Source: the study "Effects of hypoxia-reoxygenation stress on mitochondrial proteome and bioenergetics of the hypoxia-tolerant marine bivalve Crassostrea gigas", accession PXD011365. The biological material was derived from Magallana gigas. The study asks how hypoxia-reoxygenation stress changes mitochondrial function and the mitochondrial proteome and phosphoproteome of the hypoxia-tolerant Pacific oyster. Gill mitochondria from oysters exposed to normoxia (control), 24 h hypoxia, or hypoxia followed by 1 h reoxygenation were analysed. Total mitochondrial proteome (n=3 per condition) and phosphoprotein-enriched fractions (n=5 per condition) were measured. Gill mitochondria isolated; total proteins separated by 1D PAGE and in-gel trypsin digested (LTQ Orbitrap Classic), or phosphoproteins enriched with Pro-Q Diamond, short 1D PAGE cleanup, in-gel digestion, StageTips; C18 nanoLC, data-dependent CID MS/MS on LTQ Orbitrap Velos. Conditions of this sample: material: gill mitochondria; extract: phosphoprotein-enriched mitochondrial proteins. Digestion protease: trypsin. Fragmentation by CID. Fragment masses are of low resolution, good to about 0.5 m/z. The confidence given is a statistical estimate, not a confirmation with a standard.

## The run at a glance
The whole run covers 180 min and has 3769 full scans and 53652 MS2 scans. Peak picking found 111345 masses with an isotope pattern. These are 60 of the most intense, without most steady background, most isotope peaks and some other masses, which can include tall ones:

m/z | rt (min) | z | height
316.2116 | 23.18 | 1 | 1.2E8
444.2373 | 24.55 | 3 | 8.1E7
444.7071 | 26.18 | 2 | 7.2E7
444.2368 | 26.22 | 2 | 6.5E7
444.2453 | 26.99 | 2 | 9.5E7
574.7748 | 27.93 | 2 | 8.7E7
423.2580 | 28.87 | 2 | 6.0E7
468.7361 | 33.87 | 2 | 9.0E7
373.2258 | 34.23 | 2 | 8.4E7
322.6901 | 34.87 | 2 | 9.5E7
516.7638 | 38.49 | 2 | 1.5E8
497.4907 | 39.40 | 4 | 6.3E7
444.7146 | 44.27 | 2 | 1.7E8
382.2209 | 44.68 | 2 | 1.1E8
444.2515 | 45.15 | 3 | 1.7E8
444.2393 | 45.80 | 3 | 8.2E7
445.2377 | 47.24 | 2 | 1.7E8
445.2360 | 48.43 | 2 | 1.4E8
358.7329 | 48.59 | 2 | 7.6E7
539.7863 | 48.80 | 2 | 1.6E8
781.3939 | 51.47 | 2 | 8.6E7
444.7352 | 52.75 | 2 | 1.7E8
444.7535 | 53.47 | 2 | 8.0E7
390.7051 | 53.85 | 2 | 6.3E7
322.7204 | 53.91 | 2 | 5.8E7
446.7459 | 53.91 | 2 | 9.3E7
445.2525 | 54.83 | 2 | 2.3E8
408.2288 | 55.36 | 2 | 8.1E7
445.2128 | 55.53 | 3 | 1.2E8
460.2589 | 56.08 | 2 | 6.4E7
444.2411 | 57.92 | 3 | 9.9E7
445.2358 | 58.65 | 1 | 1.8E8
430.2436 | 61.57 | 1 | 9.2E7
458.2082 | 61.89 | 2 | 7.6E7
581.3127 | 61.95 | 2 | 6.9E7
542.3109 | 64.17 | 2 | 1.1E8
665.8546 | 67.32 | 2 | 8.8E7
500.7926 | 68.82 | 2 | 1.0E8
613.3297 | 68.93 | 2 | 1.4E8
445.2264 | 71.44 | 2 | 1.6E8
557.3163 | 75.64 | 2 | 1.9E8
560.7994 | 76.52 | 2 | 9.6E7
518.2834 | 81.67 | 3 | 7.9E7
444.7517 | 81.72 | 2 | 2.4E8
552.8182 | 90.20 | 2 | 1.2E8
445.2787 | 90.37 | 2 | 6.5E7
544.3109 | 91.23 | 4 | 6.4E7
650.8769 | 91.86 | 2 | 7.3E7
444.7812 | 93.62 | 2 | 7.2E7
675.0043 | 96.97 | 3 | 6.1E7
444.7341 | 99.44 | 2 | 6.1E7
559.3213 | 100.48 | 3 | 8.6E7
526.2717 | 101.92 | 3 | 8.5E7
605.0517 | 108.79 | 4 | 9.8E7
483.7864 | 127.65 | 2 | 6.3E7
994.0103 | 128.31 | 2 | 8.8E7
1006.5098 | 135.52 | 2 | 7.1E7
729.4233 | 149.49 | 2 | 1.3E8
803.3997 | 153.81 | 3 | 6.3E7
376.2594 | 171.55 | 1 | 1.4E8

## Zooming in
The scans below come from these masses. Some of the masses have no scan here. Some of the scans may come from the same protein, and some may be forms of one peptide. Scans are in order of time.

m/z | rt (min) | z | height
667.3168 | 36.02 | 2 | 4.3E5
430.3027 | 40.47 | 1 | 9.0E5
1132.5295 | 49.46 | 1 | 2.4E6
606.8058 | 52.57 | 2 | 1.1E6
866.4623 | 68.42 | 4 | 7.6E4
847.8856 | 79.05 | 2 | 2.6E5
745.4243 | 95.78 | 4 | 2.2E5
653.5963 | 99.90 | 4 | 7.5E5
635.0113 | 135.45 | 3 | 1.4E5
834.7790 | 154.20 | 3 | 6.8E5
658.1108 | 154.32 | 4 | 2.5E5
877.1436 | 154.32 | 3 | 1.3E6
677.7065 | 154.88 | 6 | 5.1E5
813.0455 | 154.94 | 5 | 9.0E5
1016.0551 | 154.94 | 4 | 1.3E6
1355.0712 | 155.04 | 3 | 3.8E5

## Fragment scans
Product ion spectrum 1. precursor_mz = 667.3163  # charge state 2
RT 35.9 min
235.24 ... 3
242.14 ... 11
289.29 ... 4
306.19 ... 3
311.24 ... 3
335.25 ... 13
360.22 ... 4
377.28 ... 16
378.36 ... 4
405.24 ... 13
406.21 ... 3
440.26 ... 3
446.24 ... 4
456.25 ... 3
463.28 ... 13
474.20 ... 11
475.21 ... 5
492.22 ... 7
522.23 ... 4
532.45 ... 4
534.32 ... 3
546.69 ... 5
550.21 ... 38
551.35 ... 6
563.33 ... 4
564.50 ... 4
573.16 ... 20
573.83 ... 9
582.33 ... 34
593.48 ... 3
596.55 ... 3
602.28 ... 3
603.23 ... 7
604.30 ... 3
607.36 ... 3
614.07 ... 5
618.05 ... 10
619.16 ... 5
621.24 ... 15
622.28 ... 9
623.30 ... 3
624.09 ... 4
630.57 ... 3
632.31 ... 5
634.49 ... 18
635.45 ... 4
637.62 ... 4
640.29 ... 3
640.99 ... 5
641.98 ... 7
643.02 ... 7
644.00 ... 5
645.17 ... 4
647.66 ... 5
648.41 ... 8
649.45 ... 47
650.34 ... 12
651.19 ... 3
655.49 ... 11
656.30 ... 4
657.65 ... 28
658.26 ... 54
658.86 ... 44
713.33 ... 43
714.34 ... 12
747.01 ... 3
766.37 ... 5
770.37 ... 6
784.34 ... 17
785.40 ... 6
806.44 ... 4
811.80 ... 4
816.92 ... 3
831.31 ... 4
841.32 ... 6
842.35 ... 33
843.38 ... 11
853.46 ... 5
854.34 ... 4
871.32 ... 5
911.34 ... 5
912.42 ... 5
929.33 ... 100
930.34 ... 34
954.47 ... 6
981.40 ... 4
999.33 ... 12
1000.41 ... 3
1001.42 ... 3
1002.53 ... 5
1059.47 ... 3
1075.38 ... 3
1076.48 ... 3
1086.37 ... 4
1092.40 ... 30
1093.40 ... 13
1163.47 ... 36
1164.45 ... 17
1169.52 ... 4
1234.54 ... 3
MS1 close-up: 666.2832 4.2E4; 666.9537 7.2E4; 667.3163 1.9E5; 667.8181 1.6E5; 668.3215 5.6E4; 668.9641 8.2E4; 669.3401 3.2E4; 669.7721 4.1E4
Peak labels: 335.25 (y3 +STK) | 463.28 (y4 +Q) | 550.21 (y5 +S) | 713.33 (y6 +Y) | 842.35 (y7 +E) | 929.33 (y8 +S) | 1092.40 (y9 +Y) | 1163.47 (y10 +A) | 582.33 (y10^2+) | 1234.54 (y11 +A) | 618.05 (y11^2+) | 242.14 (b3 +VAA) | 405.24 (b4 +Y) | 492.22 (b5 +S) | 621.24 (b6 +E) | 784.34 (b7 +Y) | 871.32 (b8 +S) | 999.33 (b9 +Q) | 1086.37 (b10 +S) | 446.24 (y4-NH3) | 911.34 (y8-H2O) | 912.42 (y8-NH3) | 1075.38 (y9-NH3) | 474.20 (b5-H2O) | 603.23 (b6-H2O) | 766.37 (b7-H2O) | 981.40 (b9-H2O) | 1169.52 (b11-H2O) | 377.28 (a4) | 658.26 (parent-H2O^2+) | 406.21 (b4 isotope) | 551.35 (y5 isotope) | 604.30 (b6-H2O isotope) | 714.34 (y6 isotope) | 785.40 (b7 isotope) | 843.38 (y7 isotope) | 930.34 (y8 isotope) | 1000.41 (b9 isotope) | 1093.40 (y9 isotope) | 1164.45 (y10 isotope)
Possible sequences:
1. VAAYSEYSQSTK	very high, 99%
Source protein: Lipoma HMGIC fusion partner-like 3 protein (A0A8W8LLZ8, Magallana gigas)

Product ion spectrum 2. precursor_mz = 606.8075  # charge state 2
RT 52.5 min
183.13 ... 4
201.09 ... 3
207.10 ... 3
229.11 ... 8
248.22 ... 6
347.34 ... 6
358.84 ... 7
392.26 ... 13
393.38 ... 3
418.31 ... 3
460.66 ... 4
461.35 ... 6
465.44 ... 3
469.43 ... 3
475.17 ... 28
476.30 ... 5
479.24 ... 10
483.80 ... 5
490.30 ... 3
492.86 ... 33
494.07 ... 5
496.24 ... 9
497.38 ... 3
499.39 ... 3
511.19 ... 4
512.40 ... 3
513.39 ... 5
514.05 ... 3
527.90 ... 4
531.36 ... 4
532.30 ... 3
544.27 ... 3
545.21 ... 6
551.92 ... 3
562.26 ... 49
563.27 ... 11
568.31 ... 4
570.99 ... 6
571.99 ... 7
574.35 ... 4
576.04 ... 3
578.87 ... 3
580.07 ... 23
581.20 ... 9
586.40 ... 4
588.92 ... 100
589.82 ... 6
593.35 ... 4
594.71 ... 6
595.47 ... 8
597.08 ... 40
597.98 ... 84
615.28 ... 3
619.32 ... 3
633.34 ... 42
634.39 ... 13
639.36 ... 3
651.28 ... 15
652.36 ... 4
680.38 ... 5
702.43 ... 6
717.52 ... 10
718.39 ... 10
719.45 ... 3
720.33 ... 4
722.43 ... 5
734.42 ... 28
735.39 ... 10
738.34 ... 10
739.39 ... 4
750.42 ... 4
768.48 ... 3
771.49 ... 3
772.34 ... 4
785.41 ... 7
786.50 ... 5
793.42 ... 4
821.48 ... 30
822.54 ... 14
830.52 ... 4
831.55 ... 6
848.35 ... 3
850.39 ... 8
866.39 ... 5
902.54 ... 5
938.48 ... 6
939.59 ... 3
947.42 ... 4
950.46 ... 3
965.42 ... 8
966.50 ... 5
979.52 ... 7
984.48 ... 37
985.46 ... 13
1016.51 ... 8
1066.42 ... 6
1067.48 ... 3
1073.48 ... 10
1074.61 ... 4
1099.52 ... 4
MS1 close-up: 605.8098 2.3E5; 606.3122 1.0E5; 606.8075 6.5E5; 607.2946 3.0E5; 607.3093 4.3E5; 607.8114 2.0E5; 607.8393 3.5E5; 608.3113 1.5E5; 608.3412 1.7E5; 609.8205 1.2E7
Peak labels: 248.22 (y2 +TK) | 347.34 (y3 +V) | 418.31 (y4 +A) | 475.17 (y5 +G) | 562.26 (y6 +S) | 633.34 (y7 +A) | 734.42 (y8 +T) | 821.48 (y9 +S) | 984.48 (y10 +Y) | 492.86 (y10^2+) | 1099.52 (y11 +D) | 229.11 (b2 +LD) | 392.26 (b3 +Y) | 479.24 (b4 +S) | 651.28 (b6 +TA) | 738.34 (b7 +S) | 866.39 (b9 +GA) | 965.42 (b10 +V) | 1066.42 (b11 +T) | 544.27 (y6-H2O) | 720.33 (b7-H2O) | 848.35 (b9-H2O) | 947.42 (b10-H2O) | 201.09 (a2) | 597.98 (parent-H2O^2+) | 393.38 (b3 isotope) | 476.30 (y5 isotope) | 563.27 (y6 isotope) | 634.39 (y7 isotope) | 652.36 (b6 isotope) | 735.39 (y8 isotope) | 739.39 (b7 isotope) | 822.54 (y9 isotope) | 985.46 (y10 isotope) | 1067.48 (b11 isotope)
Possible sequences:
1. LDYSTASGAVTK	very high, 99%
Source protein: Lipoma HMGIC fusion partner-like 3 protein (A0A8W8LLZ8, Magallana gigas)

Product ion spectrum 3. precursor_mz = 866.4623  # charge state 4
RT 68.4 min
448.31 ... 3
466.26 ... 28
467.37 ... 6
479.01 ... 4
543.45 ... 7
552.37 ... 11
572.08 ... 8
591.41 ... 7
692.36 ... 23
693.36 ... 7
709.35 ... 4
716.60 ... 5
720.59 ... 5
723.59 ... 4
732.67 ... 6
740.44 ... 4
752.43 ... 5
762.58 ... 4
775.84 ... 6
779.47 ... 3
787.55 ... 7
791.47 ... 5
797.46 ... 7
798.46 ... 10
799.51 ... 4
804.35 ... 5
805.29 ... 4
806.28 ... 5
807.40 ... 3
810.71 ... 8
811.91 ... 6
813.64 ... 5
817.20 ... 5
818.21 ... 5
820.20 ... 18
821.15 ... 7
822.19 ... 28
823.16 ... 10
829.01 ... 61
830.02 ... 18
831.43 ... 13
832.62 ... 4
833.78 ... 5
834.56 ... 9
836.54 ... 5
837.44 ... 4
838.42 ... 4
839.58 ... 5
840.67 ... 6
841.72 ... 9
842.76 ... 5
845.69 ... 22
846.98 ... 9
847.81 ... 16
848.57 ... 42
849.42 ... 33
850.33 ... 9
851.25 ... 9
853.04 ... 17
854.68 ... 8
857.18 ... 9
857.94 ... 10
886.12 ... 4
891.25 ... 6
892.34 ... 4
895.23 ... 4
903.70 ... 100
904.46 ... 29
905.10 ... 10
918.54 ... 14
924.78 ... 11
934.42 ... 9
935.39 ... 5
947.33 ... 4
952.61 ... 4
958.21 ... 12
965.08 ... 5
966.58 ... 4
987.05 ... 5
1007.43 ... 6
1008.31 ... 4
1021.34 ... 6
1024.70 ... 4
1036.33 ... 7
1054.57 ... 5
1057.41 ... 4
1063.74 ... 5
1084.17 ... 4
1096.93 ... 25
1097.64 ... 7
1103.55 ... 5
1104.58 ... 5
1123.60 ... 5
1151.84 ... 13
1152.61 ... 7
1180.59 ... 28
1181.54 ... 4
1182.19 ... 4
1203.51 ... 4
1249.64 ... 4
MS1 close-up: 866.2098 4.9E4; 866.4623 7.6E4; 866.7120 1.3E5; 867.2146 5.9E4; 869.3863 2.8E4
Peak labels: nothing assigned
Possible sequences: no reliable match

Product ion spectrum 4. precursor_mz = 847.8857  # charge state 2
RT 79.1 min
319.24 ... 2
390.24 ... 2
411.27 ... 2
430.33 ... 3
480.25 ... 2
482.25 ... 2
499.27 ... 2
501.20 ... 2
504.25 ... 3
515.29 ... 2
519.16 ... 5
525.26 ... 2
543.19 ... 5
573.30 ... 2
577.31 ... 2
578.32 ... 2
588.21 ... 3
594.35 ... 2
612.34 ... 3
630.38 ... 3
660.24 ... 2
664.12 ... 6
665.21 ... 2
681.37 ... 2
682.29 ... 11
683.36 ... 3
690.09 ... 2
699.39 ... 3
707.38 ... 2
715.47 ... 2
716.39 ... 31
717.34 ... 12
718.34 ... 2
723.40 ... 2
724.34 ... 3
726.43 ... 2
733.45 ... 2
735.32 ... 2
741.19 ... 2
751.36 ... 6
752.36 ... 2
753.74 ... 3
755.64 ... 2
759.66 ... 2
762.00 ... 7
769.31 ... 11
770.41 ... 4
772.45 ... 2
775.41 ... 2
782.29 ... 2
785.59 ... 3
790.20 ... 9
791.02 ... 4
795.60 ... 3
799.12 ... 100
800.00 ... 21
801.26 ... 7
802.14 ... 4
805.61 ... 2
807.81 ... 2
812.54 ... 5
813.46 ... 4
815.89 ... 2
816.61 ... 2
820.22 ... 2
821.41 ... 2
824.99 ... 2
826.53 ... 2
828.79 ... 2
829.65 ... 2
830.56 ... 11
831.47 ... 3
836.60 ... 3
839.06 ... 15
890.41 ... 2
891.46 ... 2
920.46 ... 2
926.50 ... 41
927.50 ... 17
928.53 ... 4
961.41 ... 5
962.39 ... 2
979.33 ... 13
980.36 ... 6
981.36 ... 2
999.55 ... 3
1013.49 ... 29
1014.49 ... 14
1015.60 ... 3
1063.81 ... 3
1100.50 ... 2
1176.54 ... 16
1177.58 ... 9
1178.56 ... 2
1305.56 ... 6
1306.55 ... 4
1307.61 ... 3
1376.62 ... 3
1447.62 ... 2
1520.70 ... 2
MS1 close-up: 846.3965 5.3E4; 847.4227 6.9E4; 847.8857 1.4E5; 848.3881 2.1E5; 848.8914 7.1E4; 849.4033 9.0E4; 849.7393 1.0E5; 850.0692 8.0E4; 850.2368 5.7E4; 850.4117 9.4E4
Peak labels: 504.25 (y4) | 716.39 (y6 +PD) | 926.50 (y8 +PL) | 1013.49 (y9 +S) | 1176.54 (y10 +Y) | 1305.56 (y11 +E) | 1376.62 (y12 +A) | 724.34 (y13^2+ +A) | 519.16 (b5) | 682.29 (b6 +Y) | 769.31 (b7 +S) | 979.33 (b9 +PL) | 699.39 (y6-NH3) | 501.20 (b5-H2O) | 664.12 (b6-H2O) | 751.36 (b7-H2O) | 961.41 (b9-H2O) | 839.06 (parent-H2O^2+) | 683.36 (b6 isotope) | 717.34 (y6 isotope) | 752.36 (b7-H2O isotope) | 770.41 (b7 isotope) | 927.50 (y8 isotope) | 962.39 (b9-H2O isotope) | 980.36 (b9 isotope) | 1014.49 (y9 isotope) | 1177.58 (y10 isotope)
Possible sequences:
1. C(cam)SAAEYSPLPDDTIR	very high, 99%
Source protein: Apolipoprotein D (CGI_10018491, K1PRB6, Magallana gigas)

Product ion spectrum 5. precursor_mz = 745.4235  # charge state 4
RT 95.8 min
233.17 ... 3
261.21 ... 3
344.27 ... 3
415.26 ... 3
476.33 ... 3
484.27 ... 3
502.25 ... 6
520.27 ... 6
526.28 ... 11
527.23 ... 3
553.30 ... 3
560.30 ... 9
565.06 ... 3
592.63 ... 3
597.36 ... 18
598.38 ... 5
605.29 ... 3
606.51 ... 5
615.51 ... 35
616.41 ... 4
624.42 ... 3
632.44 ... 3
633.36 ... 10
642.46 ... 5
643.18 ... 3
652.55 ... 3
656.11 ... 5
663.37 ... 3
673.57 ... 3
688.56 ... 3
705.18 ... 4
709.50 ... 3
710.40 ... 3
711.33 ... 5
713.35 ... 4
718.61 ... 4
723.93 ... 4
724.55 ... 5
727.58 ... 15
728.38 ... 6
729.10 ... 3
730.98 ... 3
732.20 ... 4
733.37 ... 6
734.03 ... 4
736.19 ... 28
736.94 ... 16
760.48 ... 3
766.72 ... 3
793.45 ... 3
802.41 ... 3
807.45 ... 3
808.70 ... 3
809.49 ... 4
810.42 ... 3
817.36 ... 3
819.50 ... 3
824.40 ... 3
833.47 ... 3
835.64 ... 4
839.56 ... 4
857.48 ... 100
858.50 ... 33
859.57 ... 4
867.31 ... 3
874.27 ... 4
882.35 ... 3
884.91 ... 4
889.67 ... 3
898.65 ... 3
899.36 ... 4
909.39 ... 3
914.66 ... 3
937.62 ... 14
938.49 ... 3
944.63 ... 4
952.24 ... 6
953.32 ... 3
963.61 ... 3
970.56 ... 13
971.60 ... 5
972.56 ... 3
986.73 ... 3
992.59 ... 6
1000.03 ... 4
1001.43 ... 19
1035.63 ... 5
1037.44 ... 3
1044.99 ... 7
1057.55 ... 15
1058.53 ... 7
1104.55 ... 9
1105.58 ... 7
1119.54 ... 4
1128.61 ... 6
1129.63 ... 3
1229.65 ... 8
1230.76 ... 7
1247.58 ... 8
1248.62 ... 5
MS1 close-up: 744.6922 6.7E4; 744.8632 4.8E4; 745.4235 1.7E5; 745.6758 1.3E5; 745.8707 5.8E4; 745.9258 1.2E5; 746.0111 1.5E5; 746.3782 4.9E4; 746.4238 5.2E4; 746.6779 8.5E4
Peak labels: nothing assigned
Possible sequences: none found

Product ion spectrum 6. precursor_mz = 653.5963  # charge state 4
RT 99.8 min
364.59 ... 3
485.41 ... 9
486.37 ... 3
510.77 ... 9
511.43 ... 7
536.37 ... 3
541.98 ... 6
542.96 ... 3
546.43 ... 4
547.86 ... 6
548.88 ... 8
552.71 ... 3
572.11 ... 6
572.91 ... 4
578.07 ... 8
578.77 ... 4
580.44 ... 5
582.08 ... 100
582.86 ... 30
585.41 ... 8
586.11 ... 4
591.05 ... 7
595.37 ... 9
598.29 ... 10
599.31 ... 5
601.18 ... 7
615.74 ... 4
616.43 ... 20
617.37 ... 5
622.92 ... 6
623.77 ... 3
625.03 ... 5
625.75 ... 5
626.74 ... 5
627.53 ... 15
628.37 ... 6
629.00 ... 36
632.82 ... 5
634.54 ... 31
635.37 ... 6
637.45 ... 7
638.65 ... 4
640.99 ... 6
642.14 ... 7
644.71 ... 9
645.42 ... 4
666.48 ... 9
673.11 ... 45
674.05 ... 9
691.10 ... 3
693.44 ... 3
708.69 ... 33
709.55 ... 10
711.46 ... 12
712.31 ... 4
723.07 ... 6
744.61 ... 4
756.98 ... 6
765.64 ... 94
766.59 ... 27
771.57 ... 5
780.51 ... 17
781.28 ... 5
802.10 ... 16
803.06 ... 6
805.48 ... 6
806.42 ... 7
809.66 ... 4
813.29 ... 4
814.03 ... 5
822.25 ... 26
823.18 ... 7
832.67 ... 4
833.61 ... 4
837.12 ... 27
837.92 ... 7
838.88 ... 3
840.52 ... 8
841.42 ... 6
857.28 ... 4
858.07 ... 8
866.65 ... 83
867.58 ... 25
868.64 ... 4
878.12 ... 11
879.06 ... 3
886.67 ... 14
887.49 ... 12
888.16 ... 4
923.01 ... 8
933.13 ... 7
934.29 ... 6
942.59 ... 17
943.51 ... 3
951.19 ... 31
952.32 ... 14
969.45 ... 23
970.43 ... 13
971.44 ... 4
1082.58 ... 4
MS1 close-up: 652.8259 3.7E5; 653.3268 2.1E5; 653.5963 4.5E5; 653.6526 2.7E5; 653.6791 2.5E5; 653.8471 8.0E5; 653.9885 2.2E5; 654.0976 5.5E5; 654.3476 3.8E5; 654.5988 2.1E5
Peak labels: 616.43 (y10^2+) | 673.11 (y11^2+ +L) | 708.69 (y12^2+ +A) | 765.64 (y13^2+ +N) | 510.77 (y13^3+) | 886.67 (y15^2+ +EL) | 951.19 (y16^2+ +E) | 511.43 (b5) | 598.29 (b6 +S) | 840.52 (b8 +IE) | 969.45 (b9 +E) | 1082.58 (b10 +L) | 485.41 (b9^2+ or y4-H2O) | 634.54 (b12^2+ or y16^3+) | 711.46 (b7 or y6-NH3) | 599.31 (b6 isotope) | 970.43 (b9 isotope)
Possible sequences:
1. VPSVQSIEELNALC(cam)IDDKPVEKK	very high, 99%
Source protein: 28S ribosomal protein S7, mitochondrial (CGI_10026789, K1QWE2, Magallana gigas)

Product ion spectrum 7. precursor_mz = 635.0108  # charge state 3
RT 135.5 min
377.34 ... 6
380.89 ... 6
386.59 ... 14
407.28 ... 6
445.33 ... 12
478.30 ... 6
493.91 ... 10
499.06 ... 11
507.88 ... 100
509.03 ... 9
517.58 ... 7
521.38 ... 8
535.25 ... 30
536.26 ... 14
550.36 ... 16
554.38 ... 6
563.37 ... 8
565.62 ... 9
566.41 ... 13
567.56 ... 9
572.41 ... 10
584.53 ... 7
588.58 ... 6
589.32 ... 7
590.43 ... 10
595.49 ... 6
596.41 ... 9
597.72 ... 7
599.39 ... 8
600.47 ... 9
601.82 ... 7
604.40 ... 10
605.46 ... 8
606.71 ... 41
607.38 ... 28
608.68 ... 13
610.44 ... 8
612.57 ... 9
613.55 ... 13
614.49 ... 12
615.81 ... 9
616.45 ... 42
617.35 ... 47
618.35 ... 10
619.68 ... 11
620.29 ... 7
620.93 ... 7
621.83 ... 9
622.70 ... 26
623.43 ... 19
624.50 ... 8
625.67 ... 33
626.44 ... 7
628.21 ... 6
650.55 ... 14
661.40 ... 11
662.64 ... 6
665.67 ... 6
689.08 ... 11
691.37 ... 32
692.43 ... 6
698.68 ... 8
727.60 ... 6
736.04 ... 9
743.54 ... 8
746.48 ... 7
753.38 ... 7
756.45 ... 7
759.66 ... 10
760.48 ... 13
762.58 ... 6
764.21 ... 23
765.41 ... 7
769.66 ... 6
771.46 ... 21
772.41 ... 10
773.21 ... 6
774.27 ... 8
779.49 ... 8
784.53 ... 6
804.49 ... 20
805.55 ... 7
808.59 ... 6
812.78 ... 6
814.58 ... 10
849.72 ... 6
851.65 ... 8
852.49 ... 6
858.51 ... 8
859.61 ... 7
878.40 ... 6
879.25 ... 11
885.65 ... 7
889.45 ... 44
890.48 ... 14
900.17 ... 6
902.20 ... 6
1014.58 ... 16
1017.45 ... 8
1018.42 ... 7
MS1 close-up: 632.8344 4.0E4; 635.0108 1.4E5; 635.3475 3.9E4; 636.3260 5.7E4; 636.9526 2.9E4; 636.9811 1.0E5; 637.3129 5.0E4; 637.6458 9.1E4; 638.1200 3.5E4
Peak labels: 604.40 (y5) | 691.37 (y6 +S) | 804.49 (y7 +L) | 1014.58 (y9 +PL) | 507.88 (y9^2+) | 572.41 (y10^2+ +E) | 621.83 (y11^2+ +V) | 736.04 (y13^2+ +ID) | 661.40 (b5) | 760.48 (b6 +V) | 889.45 (b7 +E) | 445.33 (b7^2+) | 493.91 (b8^2+ +P) | 550.36 (b9^2+ +L) | 606.71 (b10^2+ +L) | 650.55 (b11^2+ +S) | 764.21 (b13^2+ +NL) | 814.58 (b14^2+ +T) | 879.25 (b15^2+ +E) | 692.43 (y6 isotope) | 805.55 (y7 isotope) | 890.48 (b7 isotope)
Possible sequences:
1. RFEIDVEPLLSNLTEK	very high, 99%
Source protein: Acyl-CoA synthetase family member 4 (CGI_10004956, K1PNS7, Magallana gigas)

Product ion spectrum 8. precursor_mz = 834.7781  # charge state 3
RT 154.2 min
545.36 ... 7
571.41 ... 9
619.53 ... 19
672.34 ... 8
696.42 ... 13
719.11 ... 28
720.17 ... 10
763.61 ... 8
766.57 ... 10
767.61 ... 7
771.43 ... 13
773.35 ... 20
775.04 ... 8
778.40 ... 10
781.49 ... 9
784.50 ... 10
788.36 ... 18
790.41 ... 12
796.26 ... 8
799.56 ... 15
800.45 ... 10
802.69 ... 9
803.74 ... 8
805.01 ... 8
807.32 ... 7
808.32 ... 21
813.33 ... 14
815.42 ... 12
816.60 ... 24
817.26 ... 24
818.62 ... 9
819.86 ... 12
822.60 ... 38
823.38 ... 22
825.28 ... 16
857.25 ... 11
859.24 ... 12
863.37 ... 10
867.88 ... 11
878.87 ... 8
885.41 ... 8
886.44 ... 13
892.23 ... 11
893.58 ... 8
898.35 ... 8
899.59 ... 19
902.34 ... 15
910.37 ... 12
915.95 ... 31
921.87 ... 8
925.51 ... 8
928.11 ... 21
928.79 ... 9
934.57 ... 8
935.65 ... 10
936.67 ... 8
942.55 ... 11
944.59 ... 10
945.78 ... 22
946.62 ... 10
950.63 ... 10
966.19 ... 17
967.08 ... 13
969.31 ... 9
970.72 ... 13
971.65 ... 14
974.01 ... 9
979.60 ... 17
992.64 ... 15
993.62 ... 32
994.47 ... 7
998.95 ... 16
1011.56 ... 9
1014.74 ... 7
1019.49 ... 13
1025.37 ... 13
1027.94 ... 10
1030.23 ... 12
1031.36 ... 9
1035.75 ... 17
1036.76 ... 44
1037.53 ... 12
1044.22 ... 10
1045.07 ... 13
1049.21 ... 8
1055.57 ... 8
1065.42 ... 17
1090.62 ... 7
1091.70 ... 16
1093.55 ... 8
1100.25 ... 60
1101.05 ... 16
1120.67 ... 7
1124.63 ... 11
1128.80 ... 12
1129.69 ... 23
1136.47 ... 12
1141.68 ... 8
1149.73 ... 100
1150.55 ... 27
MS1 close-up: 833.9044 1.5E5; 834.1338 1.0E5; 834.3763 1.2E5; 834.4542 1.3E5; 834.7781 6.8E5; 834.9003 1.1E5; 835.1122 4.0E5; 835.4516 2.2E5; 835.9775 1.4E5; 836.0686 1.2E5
Peak labels: 545.36 (y6) | 788.36 (y8 +NE) | 902.34 (y9 +N) | 1065.42 (y10 +Y) | 1136.47 (y11 +A) | 781.49 (b8) | 1011.56 (b10 +TE) | 1124.63 (b11 +I) | 619.53 (b12^2+ +L) | 719.11 (b14^2+ +QA) | 1100.25 (b21^2+) | 1149.73 (b22^2+ +V) | 885.41 (y9-NH3) | 993.62 (b10-H2O or y19-H2O^2+)
Possible sequences:
1. VPLSTVLATEILQAYNNEGNAVGK as its M+1 isotope	high, 90%
Source protein: 28S ribosomal protein S7, mitochondrial (CGI_10026789, K1QWE2, Magallana gigas)

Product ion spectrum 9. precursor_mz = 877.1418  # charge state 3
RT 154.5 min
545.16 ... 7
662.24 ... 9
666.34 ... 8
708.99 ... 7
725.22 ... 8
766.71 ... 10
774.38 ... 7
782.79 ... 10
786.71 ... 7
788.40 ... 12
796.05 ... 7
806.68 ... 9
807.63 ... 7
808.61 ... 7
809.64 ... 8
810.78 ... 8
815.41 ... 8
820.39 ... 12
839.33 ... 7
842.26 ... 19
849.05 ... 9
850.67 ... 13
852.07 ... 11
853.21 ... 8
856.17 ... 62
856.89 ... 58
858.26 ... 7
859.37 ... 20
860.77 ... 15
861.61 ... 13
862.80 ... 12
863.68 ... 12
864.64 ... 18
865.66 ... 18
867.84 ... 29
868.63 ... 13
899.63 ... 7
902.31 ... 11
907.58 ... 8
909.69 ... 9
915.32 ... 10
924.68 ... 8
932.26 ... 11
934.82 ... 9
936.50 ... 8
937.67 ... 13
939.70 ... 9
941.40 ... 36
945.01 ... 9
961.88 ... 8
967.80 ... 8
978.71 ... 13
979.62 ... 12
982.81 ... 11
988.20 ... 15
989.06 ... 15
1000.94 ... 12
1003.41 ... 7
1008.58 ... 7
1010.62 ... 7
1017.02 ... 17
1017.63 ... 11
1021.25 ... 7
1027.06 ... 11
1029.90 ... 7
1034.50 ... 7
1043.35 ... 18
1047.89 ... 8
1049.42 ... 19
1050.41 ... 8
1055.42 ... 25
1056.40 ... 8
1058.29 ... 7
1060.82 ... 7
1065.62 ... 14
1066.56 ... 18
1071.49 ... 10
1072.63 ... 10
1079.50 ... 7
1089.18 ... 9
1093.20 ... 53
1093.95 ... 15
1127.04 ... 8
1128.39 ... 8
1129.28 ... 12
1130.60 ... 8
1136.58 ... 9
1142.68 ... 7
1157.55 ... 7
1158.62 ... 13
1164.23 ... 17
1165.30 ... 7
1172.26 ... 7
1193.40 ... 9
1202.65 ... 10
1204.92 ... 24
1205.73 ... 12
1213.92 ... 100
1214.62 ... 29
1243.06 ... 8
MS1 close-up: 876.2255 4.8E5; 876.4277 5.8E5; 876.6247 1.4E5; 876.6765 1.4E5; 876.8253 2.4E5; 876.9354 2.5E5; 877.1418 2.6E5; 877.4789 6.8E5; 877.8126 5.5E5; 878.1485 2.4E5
Peak labels: 545.16 (y6) | 788.40 (y8 +NE) | 902.31 (y9 +N) | 1065.62 (y10 +Y) | 1136.58 (y11 +A) | 909.69 (b9) | 1010.62 (b10 +T) | 864.64 (b16^2+) | 978.71 (b18^2+ +NN) | 1043.35 (b19^2+ +E) | 1071.49 (b20^2+ +G) | 1164.23 (b22^2+ +NA) | 1213.92 (b23^2+ +V)
Possible sequences:
1. KVPLSTVLATEILQAYNNEGNAVGK	very high, 99%
Source protein: 28S ribosomal protein S7, mitochondrial (CGI_10026789, K1QWE2, Magallana gigas)

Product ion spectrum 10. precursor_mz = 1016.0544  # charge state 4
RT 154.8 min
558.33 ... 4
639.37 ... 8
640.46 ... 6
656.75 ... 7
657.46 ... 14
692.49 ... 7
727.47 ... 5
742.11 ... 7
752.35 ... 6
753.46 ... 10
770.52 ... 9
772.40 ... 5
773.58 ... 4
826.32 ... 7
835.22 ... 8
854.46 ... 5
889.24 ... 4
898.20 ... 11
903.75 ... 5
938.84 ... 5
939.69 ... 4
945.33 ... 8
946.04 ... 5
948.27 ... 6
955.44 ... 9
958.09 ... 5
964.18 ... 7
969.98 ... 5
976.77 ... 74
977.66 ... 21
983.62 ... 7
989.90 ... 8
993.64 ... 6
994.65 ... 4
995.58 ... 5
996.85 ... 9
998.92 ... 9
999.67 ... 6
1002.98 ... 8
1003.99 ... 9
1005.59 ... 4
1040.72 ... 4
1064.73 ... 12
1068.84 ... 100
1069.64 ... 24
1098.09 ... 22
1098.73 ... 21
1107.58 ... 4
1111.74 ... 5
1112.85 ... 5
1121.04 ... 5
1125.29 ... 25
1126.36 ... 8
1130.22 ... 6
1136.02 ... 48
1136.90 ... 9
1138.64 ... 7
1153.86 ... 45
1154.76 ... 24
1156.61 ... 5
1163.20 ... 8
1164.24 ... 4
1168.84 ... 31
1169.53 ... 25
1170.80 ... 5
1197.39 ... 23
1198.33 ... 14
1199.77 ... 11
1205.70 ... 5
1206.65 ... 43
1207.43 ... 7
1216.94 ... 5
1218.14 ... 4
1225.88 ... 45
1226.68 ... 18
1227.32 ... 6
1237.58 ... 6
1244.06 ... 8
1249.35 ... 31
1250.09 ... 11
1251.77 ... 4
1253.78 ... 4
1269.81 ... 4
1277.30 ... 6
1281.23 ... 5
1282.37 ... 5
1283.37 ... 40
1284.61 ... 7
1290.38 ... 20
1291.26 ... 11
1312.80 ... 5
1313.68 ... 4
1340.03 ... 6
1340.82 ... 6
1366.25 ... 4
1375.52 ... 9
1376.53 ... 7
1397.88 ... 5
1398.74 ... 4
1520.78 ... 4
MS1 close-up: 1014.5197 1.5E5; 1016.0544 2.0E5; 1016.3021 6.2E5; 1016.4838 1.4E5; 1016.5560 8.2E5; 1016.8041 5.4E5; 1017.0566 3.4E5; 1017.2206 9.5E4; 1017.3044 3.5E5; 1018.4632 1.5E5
Peak labels: 772.40 (y7) | 1397.88 (y13) | 976.77 (y18^2+) | 1068.84 (y20^2+ +LA) | 1125.29 (y21^2+ +L) | 1153.86 (y22^2+ +G) | 1197.39 (y23^2+ +S) | 1225.88 (y24^2+ +G) | 1290.38 (y25^2+ +E) | 1375.52 (y27^2+ +AV) | 1098.09 (y32^3+) | 1136.02 (y33^3+ +L) | 1206.65 (y35^3+ +LV) | 1249.35 (y36^3+ +Q) | 558.33 (b5) | 657.46 (b6 +V) | 770.52 (b7 +L) | 999.67 (b9 +TQ) | 1199.77 (b11 +AE) | 1312.80 (b12 +I) | 639.37 (b6-H2O) | 753.46 (b7-NH3) | 1313.68 (b12 isotope) | 1398.74 (y13 isotope)
Possible sequences:
1. NTTQLVLTQAEIAVEGSGLLAPQTIDISSPIKPGDEVKK	very high, 99%
Source protein: Transglutaminase-like domain-containing protein (A0A8W8K4D7, Magallana gigas)

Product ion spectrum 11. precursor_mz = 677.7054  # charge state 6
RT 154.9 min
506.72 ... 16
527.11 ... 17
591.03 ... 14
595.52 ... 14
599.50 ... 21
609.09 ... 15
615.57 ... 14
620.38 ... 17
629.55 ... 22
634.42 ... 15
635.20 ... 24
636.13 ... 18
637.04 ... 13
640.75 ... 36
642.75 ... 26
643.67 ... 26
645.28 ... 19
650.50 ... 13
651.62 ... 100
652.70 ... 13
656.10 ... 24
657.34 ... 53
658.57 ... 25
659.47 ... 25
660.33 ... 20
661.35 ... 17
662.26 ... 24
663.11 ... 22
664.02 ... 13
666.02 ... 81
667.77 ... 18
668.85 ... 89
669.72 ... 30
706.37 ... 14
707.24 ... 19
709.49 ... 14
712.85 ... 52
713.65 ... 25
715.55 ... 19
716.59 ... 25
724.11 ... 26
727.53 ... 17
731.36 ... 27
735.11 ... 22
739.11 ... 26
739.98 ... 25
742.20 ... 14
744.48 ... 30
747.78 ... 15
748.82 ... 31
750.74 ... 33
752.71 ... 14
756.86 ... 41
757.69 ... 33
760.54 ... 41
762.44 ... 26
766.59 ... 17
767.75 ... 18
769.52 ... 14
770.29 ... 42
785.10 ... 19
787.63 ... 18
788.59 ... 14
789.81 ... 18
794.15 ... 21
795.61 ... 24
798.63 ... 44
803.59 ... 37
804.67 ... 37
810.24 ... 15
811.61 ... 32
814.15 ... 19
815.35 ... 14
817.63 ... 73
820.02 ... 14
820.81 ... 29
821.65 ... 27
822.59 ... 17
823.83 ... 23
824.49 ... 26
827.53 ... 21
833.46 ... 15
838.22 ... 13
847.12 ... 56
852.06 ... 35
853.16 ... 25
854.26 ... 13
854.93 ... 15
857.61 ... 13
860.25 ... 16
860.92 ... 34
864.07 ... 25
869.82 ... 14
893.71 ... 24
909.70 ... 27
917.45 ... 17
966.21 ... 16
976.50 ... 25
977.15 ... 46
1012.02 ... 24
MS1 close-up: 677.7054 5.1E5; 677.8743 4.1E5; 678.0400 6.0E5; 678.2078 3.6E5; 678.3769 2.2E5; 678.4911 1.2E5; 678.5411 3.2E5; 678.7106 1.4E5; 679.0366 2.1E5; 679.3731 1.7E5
Peak labels: 712.85 (y20^3+) | 750.74 (y21^3+ +L) | 798.63 (y23^3+ +SG) | 817.63 (y24^3+ +G) | 657.34 (b6) | 770.29 (b7 +L)
Possible sequences:
1. NTTQLVLTQAEIAVEGSGLLAPQTIDISSPIKPGDEVKK	high, 90%
Source protein: Transglutaminase-like domain-containing protein (A0A8W8K4D7, Magallana gigas)

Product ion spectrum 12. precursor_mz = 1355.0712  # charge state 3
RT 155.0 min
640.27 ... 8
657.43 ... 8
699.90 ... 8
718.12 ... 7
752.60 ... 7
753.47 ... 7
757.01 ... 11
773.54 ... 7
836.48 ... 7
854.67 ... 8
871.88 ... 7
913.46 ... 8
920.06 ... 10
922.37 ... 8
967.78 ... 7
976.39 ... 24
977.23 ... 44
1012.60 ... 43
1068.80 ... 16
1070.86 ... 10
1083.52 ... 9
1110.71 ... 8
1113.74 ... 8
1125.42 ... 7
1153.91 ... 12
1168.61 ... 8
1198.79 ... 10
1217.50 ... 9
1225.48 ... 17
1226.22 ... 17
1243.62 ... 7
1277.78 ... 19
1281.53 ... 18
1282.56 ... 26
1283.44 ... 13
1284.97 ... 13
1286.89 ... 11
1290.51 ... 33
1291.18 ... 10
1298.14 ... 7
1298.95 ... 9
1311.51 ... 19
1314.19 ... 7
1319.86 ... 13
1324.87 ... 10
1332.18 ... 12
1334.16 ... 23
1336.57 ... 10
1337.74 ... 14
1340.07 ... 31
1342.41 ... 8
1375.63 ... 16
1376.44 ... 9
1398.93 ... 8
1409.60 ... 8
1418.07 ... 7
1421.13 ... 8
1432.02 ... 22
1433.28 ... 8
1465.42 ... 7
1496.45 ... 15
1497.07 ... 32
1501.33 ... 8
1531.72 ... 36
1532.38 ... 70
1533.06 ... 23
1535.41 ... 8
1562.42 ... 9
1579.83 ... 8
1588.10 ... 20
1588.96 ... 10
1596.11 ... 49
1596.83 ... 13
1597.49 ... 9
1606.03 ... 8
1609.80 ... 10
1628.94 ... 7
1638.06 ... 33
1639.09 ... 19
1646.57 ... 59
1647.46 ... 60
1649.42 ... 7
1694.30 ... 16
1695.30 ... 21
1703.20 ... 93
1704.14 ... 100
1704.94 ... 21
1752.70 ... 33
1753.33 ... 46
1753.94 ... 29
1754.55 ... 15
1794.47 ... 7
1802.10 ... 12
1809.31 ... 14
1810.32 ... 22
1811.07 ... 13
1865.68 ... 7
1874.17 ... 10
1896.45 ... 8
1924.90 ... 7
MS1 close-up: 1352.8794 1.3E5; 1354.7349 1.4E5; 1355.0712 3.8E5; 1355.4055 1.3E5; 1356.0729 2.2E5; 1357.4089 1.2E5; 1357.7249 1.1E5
Peak labels: 1110.71 (y10) | 757.01 (y14^2+) | 977.23 (y18^2+) | 1012.60 (y19^2+ +A) | 1226.22 (y24^2+) | 1290.51 (y25^2+ +E) | 1340.07 (y26^2+ +V) | 1375.63 (y27^2+ +A) | 1497.07 (y29^2+ +EI) | 1532.38 (y30^2+ +A) | 1596.11 (y31^2+ +Q) | 1703.20 (y33^2+ +LT) | 1753.33 (y34^2+ +V) | 1168.61 (b23^2+) | 1433.28 (b28^2+) | 640.27 (b6-NH3) | 753.47 (b7-NH3) | 657.43 (b6 or y6-H2O) | 1694.30 (b33^2+ or y33-H2O^2+)
Possible sequences:
1. NTTQLVLTQAEIAVEGSGLLAPQ(deam)TIDISSPIKPGDEVKK as its M+1 isotope	high, 85%
Source protein: Transglutaminase-like domain-containing protein (A0A8W8K4D7, Magallana gigas)

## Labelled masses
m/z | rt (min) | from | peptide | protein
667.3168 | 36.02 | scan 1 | VAAYSEYSQSTK | Lipoma HMGIC fusion partner-like 3 protein (A0A8W8LLZ8)
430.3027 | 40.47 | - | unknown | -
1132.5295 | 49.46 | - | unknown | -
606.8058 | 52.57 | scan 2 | LDYSTASGAVTK | Lipoma HMGIC fusion partner-like 3 protein (A0A8W8LLZ8)
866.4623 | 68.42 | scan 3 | unknown | -
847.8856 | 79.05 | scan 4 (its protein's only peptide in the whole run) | C(cam)SAAEYSPLPDDTIR | Apolipoprotein D (K1PRB6) (rests on one peptide)
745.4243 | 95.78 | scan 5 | unknown | -
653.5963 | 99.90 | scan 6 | VPSVQSIEELNALC(cam)IDDKPVEKK | 28S ribosomal protein S7, mitochondrial (K1QWE2)
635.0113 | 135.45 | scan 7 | RFEIDVEPLLSNLTEK | Acyl-CoA synthetase family member 4 (K1PNS7)
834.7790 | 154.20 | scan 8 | VPLSTVLATEILQAYNNEGNAVGK as its M+1 isotope | 28S ribosomal protein S7, mitochondrial (K1QWE2)
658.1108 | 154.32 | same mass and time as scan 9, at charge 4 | KVPLSTVLATEILQAYNNEGNAVGK | 28S ribosomal protein S7, mitochondrial (K1QWE2)
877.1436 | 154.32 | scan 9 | KVPLSTVLATEILQAYNNEGNAVGK | 28S ribosomal protein S7, mitochondrial (K1QWE2)
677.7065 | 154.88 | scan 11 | NTTQLVLTQAEIAVEGSGLLAPQTIDISSPIKPGDEVKK | Transglutaminase-like domain-containing protein (A0A8W8K4D7)
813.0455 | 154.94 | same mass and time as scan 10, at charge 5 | NTTQLVLTQAEIAVEGSGLLAPQTIDISSPIKPGDEVKK | Transglutaminase-like domain-containing protein (A0A8W8K4D7)
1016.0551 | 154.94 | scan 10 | NTTQLVLTQAEIAVEGSGLLAPQTIDISSPIKPGDEVKK | Transglutaminase-like domain-containing protein (A0A8W8K4D7)
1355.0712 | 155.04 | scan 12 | NTTQLVLTQAEIAVEGSGLLAPQ(deam)TIDISSPIKPGDEVKK as its M+1 isotope | Transglutaminase-like domain-containing protein (A0A8W8K4D7)

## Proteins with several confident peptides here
- Scans 1 and 2: 2 peptides of Lipoma HMGIC fusion partner-like 3 protein (A0A8W8LLZ8, Magallana gigas). These scans cover residues 205-216 and 246-257 of its 266 residues.
- Scans 6, 8 and 9: 3 peptides of 28S ribosomal protein S7, mitochondrial (CGI_10026789, K1QWE2, Magallana gigas). These scans cover residues 40-62 and 188-212 of its 232 residues.